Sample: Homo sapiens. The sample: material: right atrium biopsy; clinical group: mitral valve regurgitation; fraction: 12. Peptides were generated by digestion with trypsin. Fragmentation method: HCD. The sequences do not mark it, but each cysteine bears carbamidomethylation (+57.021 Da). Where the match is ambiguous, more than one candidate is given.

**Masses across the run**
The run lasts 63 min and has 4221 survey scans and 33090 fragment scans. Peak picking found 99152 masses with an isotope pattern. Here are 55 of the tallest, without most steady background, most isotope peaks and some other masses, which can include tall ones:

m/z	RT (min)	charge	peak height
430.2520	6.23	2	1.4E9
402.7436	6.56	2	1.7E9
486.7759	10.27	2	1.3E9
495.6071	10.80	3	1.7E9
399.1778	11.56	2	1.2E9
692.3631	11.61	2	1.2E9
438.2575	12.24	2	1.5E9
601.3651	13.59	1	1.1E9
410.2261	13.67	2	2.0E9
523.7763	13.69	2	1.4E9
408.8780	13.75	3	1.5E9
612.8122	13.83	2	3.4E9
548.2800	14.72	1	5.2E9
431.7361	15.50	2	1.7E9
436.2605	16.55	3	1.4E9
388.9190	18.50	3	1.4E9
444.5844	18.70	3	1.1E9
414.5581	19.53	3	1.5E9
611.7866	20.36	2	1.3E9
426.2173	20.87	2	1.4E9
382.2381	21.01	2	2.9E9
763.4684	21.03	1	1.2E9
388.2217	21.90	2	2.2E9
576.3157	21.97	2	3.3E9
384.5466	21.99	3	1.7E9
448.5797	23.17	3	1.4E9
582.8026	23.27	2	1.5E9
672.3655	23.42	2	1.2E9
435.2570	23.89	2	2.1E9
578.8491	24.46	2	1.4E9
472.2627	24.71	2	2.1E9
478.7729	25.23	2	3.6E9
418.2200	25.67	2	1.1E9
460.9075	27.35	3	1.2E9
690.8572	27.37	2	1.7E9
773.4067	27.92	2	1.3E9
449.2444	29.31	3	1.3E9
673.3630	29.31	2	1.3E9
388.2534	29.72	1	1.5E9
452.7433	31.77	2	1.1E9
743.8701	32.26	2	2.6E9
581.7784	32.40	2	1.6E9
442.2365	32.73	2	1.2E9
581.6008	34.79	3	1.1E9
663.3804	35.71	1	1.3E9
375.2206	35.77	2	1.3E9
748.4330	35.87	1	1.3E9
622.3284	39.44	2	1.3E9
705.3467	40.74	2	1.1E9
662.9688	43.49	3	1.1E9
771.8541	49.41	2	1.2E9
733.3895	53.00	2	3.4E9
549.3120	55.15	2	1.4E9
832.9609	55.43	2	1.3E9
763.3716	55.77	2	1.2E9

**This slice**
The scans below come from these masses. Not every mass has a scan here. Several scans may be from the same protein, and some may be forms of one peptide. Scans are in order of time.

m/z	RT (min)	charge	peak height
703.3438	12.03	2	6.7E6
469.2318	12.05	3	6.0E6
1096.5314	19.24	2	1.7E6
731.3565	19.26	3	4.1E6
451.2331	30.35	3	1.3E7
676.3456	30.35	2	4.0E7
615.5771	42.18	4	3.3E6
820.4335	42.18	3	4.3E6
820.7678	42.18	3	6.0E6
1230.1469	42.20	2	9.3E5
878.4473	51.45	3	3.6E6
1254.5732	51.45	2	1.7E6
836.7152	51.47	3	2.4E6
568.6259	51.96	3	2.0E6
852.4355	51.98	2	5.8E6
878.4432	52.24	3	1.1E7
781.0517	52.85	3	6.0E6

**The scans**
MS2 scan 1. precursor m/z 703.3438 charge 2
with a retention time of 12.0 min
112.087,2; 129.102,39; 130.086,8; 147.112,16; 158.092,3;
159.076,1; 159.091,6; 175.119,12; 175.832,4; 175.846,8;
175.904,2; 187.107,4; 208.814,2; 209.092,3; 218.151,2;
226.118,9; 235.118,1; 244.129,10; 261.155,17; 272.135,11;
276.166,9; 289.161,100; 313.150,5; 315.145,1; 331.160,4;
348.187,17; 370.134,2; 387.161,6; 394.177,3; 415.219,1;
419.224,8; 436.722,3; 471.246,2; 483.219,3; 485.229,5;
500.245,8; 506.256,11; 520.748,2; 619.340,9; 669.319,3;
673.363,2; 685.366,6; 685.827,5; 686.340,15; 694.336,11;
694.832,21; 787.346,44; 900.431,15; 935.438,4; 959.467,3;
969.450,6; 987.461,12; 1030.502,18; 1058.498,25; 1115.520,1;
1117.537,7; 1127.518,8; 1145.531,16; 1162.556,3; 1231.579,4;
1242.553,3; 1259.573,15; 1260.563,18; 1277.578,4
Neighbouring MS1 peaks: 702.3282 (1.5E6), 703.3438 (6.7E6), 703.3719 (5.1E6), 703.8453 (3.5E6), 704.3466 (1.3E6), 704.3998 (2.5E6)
Top hit: WQRGGSDISASNK (confidence 99%)
Peak assignments: 112.087 [immonium R-NH3] | 129.102 [y1-H2O] | 130.086 [y1-NH3] | 147.112 [y1] | 159.076 [SA internal] | 159.091 [immonium W] | 244.129 [y2-NH3] | 261.155 [y2] | 315.145 [b2] | 331.160 [y3-NH3] | 348.187 [y3] | 394.177 [b7++] | 419.224 [y4] | 471.246 [b3] | 485.229 [b9-H2O++] | 506.256 [y5] | 520.748 [b10-H2O++] | 619.340 [y6] | 694.336 [parent-H2O++] | 694.832 [parent-NH3++] | 787.346 [b7] | 900.431 [b8] | 935.438 [y10] | 959.467 [a9] | 969.450 [b9-H2O] | 987.461 [b9] | 1030.502 [a10] | 1058.498 [b10] | 1117.537 [a11] | 1127.518 [b11-H2O] | 1145.531 [b11] | 1231.579 [a12] | 1242.553 [b12-NH3] | 1259.573 [b12]

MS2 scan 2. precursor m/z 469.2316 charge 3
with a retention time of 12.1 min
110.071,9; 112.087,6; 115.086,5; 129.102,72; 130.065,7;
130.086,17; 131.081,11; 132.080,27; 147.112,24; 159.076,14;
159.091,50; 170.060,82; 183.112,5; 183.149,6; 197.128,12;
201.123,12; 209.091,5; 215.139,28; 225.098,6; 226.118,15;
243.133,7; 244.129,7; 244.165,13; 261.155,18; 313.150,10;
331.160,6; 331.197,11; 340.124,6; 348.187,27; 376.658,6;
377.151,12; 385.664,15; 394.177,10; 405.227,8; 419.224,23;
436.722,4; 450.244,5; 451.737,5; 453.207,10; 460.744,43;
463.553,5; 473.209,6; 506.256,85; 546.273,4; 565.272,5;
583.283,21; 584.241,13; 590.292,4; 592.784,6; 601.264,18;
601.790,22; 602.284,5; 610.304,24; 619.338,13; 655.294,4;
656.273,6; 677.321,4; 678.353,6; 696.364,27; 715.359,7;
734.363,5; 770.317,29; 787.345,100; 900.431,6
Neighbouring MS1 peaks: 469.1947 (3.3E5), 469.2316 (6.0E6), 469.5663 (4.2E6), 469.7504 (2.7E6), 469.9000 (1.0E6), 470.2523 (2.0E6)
Same neutral mass as scan 1, in a different charge state and at about the same time. Recurring here: scan 1's b7++, b8, y1, y2, y3, y4, y5 and y6.
Top hit: WQRGGSDISASNK (confidence 99%)
Peak assignments: 112.087 [immonium R-NH3] | 129.102 [y1-H2O] | 130.086 [y1-NH3] | 131.081 [y2++] | 147.112 [y1] | 159.076 [SA internal] | 159.091 [immonium W] | 183.112 [IS-H2O internal] | 201.123 [IS internal] | 244.129 [y2-NH3] | 261.155 [y2] | 331.160 [y3-NH3] | 348.187 [y3] | 385.664 [b7-NH3++] | 394.177 [b7++] | 419.224 [y4] | 463.553 [parent-NH3+++] | 506.256 [y5] | 546.273 [y11++] | 601.790 [y12-NH3++] | 610.304 [y12++] | 619.338 [y6] | 655.294 [b6-NH3] | 734.363 [y7] | 770.317 [b7-NH3] | 787.345 [b7] | 900.431 [b8]

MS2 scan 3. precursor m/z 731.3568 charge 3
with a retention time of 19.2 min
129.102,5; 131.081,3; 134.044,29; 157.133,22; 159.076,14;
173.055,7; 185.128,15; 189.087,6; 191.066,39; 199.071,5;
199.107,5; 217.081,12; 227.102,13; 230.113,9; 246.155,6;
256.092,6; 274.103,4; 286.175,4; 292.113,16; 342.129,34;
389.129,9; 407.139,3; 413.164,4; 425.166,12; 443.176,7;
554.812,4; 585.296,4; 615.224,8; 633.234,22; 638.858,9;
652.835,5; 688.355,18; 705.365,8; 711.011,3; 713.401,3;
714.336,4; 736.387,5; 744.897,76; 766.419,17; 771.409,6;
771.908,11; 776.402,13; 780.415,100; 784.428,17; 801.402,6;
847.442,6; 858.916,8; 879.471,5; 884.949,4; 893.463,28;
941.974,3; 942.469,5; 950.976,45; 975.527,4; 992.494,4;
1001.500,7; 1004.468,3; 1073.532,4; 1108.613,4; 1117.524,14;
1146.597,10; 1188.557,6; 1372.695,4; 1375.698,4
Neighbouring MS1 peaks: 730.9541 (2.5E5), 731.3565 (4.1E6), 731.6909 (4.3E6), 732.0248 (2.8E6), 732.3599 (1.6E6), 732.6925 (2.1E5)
Top hit: AITQGNKAPARPAPDAPEDTGD (confidence 99%)
Peak assignments: 131.081 [TG-CO internal] | 134.044 [y1] | 157.133 [a2] | 159.076 [TG internal] | 173.055 [y2-H2O] | 185.128 [b2] | 189.087 [DT-CO internal] | 191.066 [y2] | 199.071 [DT-H2O internal] | 199.107 [PE-CO internal] | 217.081 [DT internal] | 227.102 [PE internal] | 230.113 [TQ internal] | 274.103 [y3-H2O] | 286.175 [b3] | 292.113 [y3] | 342.129 [PED internal] | 389.129 [y4-H2O] | 407.139 [y4] | 413.164 [DAPE internal] | 443.176 [PEDT internal] | 554.812 [b11++] | 585.296 [b6] | 615.224 [y6-H2O] | 633.234 [y6] | 638.858 [b13++] | 736.387 [b15-NH3++] | 744.897 [b15++] | 766.419 [b8-H2O] | 771.409 [b16-H2O++] | 771.908 [b16-NH3++] | 780.415 [b16++] | 784.428 [b8] | 884.949 [b18-NH3++] | 893.463 [b18++] | 941.974 [b19-H2O++] | 942.469 [b19-NH3++] | 950.976 [b19++] | 992.494 [b20-H2O++] | 1001.500 [b20++] | 1004.468 [y20++] | 1108.613 [b11]

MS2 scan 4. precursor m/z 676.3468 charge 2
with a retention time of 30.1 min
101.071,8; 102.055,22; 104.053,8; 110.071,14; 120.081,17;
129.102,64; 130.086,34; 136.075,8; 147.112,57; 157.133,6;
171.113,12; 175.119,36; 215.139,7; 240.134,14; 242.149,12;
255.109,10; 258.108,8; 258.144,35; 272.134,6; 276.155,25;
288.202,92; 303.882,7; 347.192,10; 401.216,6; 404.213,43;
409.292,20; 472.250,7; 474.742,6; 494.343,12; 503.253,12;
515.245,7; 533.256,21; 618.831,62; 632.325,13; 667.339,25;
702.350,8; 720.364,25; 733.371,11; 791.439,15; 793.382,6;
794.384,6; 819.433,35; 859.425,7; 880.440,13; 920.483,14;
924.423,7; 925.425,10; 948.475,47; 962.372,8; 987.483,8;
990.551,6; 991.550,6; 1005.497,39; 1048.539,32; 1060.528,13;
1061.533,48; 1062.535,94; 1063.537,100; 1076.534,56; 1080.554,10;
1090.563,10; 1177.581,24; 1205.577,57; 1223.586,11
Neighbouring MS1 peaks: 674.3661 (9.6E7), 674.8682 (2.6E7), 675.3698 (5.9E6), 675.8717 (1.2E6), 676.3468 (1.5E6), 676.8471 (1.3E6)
Top hit: DRSIFTVEGAEK (confidence 99%)
Peak assignments: 102.055 [immonium E] | 120.081 [immonium F] | 129.102 [y1-H2O] | 130.086 [y1-NH3] | 147.112 [y1] | 255.109 [b2-NH3] | 258.108 [EGA internal] | 258.144 [y2-H2O] | 272.134 [b2] | 276.155 [y2] | 347.192 [y3] | 401.216 [b7-H2O++] | 404.213 [y4] | 472.250 [b4] | 474.742 [b8++] | 503.253 [b9++] | 515.245 [y5-H2O] | 533.256 [y5] | 618.831 [y11++] | 632.325 [y6] | 667.339 [parent-H2O++] | 702.350 [b6-H2O] | 720.364 [b6] | 733.371 [y7] | 791.439 [a7] | 819.433 [b7] | 880.440 [y8] | 920.483 [a8] | 948.475 [b8] | 987.483 [b9-H2O] | 1005.497 [b9] | 1048.539 [a10] | 1062.535 [y10-H2O] | 1063.537 [y10-NH3] | 1076.534 [b10] | 1080.554 [y10] | 1177.581 [a11] | 1205.577 [b11]

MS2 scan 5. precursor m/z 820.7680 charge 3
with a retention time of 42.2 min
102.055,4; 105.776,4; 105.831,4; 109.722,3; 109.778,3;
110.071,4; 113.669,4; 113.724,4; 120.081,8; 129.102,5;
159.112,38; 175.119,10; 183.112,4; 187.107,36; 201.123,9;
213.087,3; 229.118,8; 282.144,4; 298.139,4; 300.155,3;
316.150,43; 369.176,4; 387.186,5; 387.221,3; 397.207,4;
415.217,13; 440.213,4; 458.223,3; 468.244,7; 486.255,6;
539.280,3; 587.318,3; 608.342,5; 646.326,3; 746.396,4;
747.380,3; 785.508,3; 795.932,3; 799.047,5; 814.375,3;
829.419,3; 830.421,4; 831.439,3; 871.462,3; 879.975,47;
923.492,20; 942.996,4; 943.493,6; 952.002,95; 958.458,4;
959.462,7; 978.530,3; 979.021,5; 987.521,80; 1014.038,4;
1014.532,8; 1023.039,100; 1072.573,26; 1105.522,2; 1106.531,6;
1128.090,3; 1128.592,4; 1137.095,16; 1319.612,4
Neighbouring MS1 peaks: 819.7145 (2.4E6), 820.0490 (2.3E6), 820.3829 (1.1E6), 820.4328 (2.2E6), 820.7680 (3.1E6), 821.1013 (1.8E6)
Top hit: SVEVAAGSPAVFEAETERAGVKVR via the M+1 peak (confidence 99%)
Peak assignments: 102.055 [immonium E] | 120.081 [immonium F] | 159.112 [a2] | 175.119 [y1] | 187.107 [b2] | 201.123 [VE-CO internal] | 229.118 [VE internal] | 282.144 [EVA-H2O internal] | 298.139 [b3-H2O] | 300.155 [EVA internal] | 316.150 [b3] | 387.221 [a4] | 397.207 [b4-H2O] | 415.217 [b4] | 468.244 [b5-H2O] | 486.255 [b5] | 539.280 [b6-H2O] | 608.342 [y11++] | 746.396 [y13++] | 785.508 [y7] | 795.932 [y14++] | 871.462 [y16-NH3++] | 879.975 [y16++] | 923.492 [y17++] | 942.996 [y18-H2O++] | 943.493 [y18-NH3++] | 952.002 [y18++] | 987.521 [y19++] | 1014.038 [y20-H2O++] | 1014.532 [y20-NH3++] | 1023.039 [y20++] | 1072.573 [y21++] | 1128.090 [y22-H2O++] | 1128.592 [y22-H2O++ isotope] | 1137.095 [y22++]

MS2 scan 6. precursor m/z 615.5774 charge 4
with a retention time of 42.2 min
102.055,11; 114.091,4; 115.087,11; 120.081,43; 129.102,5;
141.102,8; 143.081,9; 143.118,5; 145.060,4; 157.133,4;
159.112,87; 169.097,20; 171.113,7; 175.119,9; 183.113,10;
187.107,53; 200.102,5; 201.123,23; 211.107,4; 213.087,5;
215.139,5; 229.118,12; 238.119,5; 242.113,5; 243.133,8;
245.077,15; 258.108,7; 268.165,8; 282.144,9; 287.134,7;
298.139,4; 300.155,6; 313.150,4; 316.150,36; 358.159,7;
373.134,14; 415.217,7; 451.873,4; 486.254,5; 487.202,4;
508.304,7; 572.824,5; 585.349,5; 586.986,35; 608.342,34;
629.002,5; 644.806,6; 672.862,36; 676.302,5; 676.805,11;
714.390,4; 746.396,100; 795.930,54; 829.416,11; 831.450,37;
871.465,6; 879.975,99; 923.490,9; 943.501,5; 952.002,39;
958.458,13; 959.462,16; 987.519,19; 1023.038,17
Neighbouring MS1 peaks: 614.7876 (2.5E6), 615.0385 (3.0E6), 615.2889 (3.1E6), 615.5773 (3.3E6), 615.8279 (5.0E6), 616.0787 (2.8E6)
Top hit: SVEVAAGSPAVFEAETERAGVKVR (confidence 99%)
Peak assignments: 102.055 [immonium E] | 115.087 [AA-CO internal] | 120.081 [immonium F] | 143.081 [AA internal] | 143.118 [VA-CO internal] | 145.060 [GS internal] | 159.112 [a2] | 169.097 [b2-H2O] | 171.113 [VA internal] | 175.119 [y1] | 187.107 [b2] | 200.102 [AAG internal] | 201.123 [VE-CO internal] | 211.107 [VE-H2O internal] | 229.118 [VE internal] | 242.113 [GSP internal] | 268.165 [PAV internal] | 282.144 [EVA-H2O internal] | 287.134 [AAGS internal] | 298.139 [b3-H2O] | 300.155 [EVA internal] | 313.150 [AGSP internal] | 316.150 [b3] | 415.217 [b4] | 486.254 [b5] | 508.304 [y9++] | 572.824 [y10++] | 586.986 [y16+++] | 608.342 [y11++] | 672.862 [y12++] | 746.396 [y13++] | 795.930 [y14++] | 831.450 [y15++] | 871.465 [y16-NH3++] | 879.975 [y16++] | 923.490 [y17++] | 952.002 [y18++] | 987.519 [y19++] | 1023.038 [y20++]

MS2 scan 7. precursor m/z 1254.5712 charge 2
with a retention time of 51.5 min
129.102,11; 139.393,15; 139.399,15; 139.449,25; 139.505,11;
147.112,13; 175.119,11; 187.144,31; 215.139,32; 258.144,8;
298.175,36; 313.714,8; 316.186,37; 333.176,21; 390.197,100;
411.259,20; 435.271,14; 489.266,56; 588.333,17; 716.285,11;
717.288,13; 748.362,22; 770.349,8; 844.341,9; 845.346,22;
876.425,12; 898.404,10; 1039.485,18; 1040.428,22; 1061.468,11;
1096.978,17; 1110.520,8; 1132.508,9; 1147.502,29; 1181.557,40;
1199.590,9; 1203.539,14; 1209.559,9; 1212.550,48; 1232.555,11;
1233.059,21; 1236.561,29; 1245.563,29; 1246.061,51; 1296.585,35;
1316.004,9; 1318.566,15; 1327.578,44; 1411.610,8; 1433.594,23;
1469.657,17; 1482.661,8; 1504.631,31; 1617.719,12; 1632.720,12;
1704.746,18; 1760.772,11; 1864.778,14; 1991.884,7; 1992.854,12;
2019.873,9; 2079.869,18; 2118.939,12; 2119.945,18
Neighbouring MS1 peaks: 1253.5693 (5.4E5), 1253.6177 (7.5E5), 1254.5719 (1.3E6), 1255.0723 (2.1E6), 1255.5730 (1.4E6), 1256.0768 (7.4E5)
Top hit: TLTISQCSLADDAAYQCVVGGEK and a sodium ion in place of a proton (+21.982 Da), position not fixed by the fragments (confidence 90%)
Peak assignments: 129.102 [y1-H2O] | 147.112 [y1] | 187.144 [a2] | 215.139 [b2] | 258.144 [y2-H2O] | 298.175 [b3-H2O] | 316.186 [b3] | 333.176 [y3] | 390.197 [y4] | 411.259 [b4-H2O] | 489.266 [y5] | 588.333 [y6] | 748.362 [y7] | 876.425 [y8] | 1039.485 [y9] | 1040.428 [y19++] | 1096.978 [y20++] | 1110.520 [y10] | 1147.502 [y21++] | 1181.557 [y11] | 1212.550 [b11] | 1245.563 [parent-H2O++] | 1246.061 [parent-NH3++] | 1296.585 [y12] | 1327.578 [b12] | 1433.594 [y13] | 1469.657 [b14] | 1504.631 [y14] | 1617.719 [y15] | 1632.720 [b15] | 1704.746 [y16] | 1760.772 [b16] | 1864.778 [y17] | 1991.884 [a18] | 2019.873 [b18] | 2079.869 [y19] | 2118.939 [b19] | 2119.945 [b19 isotope]

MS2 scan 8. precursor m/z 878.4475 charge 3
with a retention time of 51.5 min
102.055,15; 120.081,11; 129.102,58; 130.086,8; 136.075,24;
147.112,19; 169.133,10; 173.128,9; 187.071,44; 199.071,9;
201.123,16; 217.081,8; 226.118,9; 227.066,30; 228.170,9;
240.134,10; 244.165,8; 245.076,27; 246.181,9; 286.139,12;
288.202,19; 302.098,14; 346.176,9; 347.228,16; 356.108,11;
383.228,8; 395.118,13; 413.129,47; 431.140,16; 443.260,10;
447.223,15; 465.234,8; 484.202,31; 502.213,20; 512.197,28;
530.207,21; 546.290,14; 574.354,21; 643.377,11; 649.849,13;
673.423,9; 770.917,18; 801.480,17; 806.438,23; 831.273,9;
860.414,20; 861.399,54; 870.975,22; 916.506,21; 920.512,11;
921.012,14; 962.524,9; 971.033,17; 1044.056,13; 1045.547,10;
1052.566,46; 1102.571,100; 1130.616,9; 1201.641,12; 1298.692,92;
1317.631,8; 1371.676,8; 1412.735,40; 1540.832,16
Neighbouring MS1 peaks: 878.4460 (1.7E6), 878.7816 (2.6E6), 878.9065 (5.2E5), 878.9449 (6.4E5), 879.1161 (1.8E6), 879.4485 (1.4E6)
Top hit: EDEGVYTVTVKNPVGEDQVNLTVK (confidence 99%)
Peak assignments: 102.055 [a1] | 129.102 [y1-H2O] | 130.086 [y1-NH3] | 136.075 [immonium Y] | 147.112 [y1] | 173.128 [TV-CO internal] | 187.071 [EG internal] | 201.123 [TV internal] | 217.081 [a2] | 227.066 [b2-H2O] | 228.170 [y2-H2O] | 245.076 [b2] | 246.181 [y2] | 286.139 [EGV internal] | 302.098 [DEG internal] | 347.228 [y3] | 356.108 [b3-H2O] | 413.129 [b4-H2O] | 431.140 [b4] | 443.260 [TVKN internal] | 465.234 [YTVT internal] | 502.213 [a5] | 512.197 [b5-H2O] | 530.207 [b5] | 574.354 [y5] | 649.849 [y12++] | 673.423 [y6] | 770.917 [y14++] | 801.480 [y7] | 870.975 [y16++] | 916.506 [y8] | 920.512 [y17++] | 921.012 [y17++ isotope] | 962.524 [y18-NH3++] | 971.033 [y18++] | 1044.056 [y19-NH3++] | 1045.547 [y9] | 1052.566 [y19++] | 1102.571 [y10] | 1130.616 [y21++] | 1201.641 [y11] | 1298.692 [y12] | 1317.631 [b12-H2O] | 1412.735 [y13] | 1540.832 [y14]

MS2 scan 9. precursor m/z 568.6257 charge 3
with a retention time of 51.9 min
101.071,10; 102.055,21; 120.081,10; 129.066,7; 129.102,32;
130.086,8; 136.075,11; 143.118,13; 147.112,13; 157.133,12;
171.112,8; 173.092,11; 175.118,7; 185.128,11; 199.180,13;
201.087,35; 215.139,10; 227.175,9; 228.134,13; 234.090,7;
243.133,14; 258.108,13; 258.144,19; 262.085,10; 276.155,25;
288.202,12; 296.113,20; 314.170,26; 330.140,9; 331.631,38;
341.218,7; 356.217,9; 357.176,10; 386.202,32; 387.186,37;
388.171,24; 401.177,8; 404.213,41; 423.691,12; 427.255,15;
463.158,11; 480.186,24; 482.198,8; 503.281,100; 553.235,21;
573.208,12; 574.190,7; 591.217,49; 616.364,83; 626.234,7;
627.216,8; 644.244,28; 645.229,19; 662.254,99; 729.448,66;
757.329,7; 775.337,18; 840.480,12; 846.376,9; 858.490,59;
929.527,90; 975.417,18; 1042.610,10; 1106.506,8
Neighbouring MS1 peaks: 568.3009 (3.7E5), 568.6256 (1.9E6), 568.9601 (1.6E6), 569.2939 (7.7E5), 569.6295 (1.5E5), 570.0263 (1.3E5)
Top hit: CTSGGQALAELIVQEK (confidence 99%)
Peak assignments: 101.071 [immonium Q] | 102.055 [immonium E] | 129.102 [y1-H2O] | 130.086 [y1-NH3] | 147.112 [y1] | 157.133 [AL-CO internal] | 173.092 [AE-CO internal] | 185.128 [AL internal] | 199.180 [LI-CO internal] | 201.087 [AE internal] | 215.139 [EL-CO internal] | 227.175 [LI internal] | 228.134 [VQ internal] | 234.090 [a2] | 243.133 [EL internal] | 258.108 [QE internal] | 258.144 [y2-H2O] | 262.085 [b2] | 276.155 [y2] | 314.170 [LAE internal] | 330.140 [SGGQ internal] | 341.218 [IVQ internal] | 356.217 [ELI internal] | 357.176 [VQE internal] | 386.202 [y3-H2O] | 387.186 [y3-NH3] | 404.213 [y3] | 427.255 [LAEL internal] | 463.158 [b5] | 503.281 [y4] | 573.208 [b6-H2O] | 574.190 [b6-NH3] | 591.217 [b6] | 616.364 [y5] | 644.244 [b7-H2O] | 645.229 [b7-NH3] | 662.254 [b7] | 729.448 [y6] | 757.329 [b8-H2O] | 775.337 [b8] | 840.480 [y7-H2O] | 846.376 [b9] | 858.490 [y7] | 929.527 [y8] | 975.417 [b10] | 1042.610 [y9]

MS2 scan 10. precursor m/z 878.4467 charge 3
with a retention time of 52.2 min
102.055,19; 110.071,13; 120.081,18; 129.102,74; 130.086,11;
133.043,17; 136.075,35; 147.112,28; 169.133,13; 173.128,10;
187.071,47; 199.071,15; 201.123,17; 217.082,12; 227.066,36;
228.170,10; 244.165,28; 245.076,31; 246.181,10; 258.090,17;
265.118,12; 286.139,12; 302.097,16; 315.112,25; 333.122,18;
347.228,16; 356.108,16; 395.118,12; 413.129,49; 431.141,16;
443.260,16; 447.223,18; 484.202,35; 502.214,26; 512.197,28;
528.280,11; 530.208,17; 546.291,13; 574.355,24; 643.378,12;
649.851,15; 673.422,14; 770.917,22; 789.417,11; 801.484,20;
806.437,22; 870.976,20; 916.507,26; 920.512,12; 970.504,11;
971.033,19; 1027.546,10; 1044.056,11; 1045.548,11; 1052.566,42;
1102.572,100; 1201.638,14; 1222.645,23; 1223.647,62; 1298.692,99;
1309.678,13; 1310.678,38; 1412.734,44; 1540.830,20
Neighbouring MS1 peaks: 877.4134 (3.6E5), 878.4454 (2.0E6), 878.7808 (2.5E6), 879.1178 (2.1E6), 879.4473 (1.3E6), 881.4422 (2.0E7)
The same precursor as scan 8. Recurring here: that scan's y12++, y13, y14, y14++, y16++, y17++, y18++ and y19++.
Top hit: EDEGVYTVTVKNPVGEDQVNLTVK (confidence 99%)
Peak assignments: 102.055 [a1] | 129.102 [y1-H2O] | 130.086 [y1-NH3] | 136.075 [immonium Y] | 147.112 [y1] | 173.128 [TV-CO internal] | 187.071 [EG internal] | 201.123 [TV internal] | 217.082 [a2] | 227.066 [b2-H2O] | 228.170 [y2-H2O] | 245.076 [b2] | 246.181 [y2] | 265.118 [YT internal] | 286.139 [EGV internal] | 302.097 [DEG internal] | 347.228 [y3] | 356.108 [b3-H2O] | 413.129 [b4-H2O] | 431.141 [b4] | 443.260 [TVKN internal] | 502.214 [a5] | 512.197 [b5-H2O] | 530.208 [b5] | 574.355 [y5] | 649.851 [y12++] | 673.422 [y6] | 770.917 [y14++] | 801.484 [y7] | 870.976 [y16++] | 916.507 [y8] | 920.512 [y17++] | 971.033 [y18++] | 1027.546 [y9-H2O] | 1044.056 [y19-NH3++] | 1045.548 [y9] | 1052.566 [y19++] | 1102.572 [y10] | 1201.638 [y11] | 1298.692 [y12] | 1412.734 [y13] | 1540.830 [y14]

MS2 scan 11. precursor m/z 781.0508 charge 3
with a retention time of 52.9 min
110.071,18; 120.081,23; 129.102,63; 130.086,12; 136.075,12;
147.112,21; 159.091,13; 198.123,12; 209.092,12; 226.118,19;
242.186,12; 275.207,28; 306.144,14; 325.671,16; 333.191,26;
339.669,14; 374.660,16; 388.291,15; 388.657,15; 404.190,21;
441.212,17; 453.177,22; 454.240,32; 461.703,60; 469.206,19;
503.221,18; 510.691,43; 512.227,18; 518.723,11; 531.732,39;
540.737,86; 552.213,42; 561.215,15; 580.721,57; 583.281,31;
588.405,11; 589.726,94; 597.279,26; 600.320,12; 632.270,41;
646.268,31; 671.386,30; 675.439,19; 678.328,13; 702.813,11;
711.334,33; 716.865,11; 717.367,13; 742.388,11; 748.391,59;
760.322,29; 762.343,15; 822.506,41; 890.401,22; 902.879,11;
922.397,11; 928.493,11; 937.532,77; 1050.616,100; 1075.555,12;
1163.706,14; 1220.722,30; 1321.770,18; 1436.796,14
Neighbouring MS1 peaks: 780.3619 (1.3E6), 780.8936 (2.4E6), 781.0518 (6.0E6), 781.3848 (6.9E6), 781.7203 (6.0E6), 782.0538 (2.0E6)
Top hit: RIS(+79.97)DSHEDTGILDFSSLLKK (confidence 80%); or RISDS(+79.97)HEDTGILDFSSLLKK (confidence 15%)
These differ only in where the modification sits.
Peak assignments (best match): 110.071 [immonium H] | 120.081 [immonium F] | 129.102 [y1-H2O] | 130.086 [y1-NH3] | 147.112 [y1] | 242.186 [LK internal] | 275.207 [y2] | 339.669 [b6-H3PO4++] | 388.291 [y3] | 388.657 [b6++] | 404.190 [b7-H3PO4++] | 453.177 [b7++] | 454.240 [b4-H3PO4] | 461.703 [b8-H3PO4++] | 510.691 [b8++] | 512.227 [b9-H3PO4++] | 540.737 [b10-H3PO4++] | 552.213 [b4] | 561.215 [b9++] | 580.721 [b10-H2O++] | 588.405 [y5] | 589.726 [b10++] | 597.279 [b11-H3PO4++] | 646.268 [b11++] | 675.439 [y6] | 678.328 [b6-H3PO4] | 702.813 [b12++] | 711.334 [b13-H3PO4++] | 748.391 [parent-H3PO4+++] | 760.322 [b13++] | 822.506 [y7] | 922.397 [b8-H3PO4] | 937.532 [y8] | 1050.616 [y9] | 1163.706 [y10] | 1220.722 [y11] | 1321.770 [y12] | 1436.796 [y13]

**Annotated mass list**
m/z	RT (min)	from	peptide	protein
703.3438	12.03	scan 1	WQRGGSDISASNK	MYBPC3
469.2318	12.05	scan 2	WQRGGSDISASNK	MYBPC3
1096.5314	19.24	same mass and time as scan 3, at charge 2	AITQGNKAPARPAPDAPEDTGD	MYBPC3
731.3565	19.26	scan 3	AITQGNKAPARPAPDAPEDTGD	MYBPC3
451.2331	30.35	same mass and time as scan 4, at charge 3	DRSIFTVEGAEK	MYBPC3
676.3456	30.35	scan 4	DRSIFTVEGAEK	MYBPC3
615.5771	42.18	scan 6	SVEVAAGSPAVFEAETERAGVKVR	MYBPC3
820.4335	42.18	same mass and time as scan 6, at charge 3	SVEVAAGSPAVFEAETERAGVKVR	MYBPC3
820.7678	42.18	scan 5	SVEVAAGSPAVFEAETERAGVKVR via the M+1 peak	MYBPC3
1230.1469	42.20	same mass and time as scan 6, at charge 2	SVEVAAGSPAVFEAETERAGVKVR	MYBPC3
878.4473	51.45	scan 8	EDEGVYTVTVKNPVGEDQVNLTVK	MYBPC3
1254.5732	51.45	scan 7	TLTISQCSLADDAAYQCVVGGEK and a sodium ion in place of a proton (+21.982 Da), position not fixed by the fragments	MYBPC3
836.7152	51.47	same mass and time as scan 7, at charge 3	TLTISQCSLADDAAYQCVVGGEK and a sodium ion in place of a proton (+21.982 Da), position not fixed by the fragments	MYBPC3
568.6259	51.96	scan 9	CTSGGQALAELIVQEK	MYBPC3
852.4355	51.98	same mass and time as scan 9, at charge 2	CTSGGQALAELIVQEK	MYBPC3
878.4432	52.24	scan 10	EDEGVYTVTVKNPVGEDQVNLTVK	MYBPC3
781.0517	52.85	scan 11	RIS(+79.97)DSHEDTGILDFSSLLKK (site uncertain)	MYBPC3

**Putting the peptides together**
- Scans 1, 2, 3, 4, 5, 6, 7, 8, 9, 10 and 11: 8 peptides of Myosin-binding protein C, cardiac-type (MYBPC3, Q14896). These scans cover residues 18-54, 282-301, 420-442, 528-543, 686-707 and 732-767 of its 1274 residues.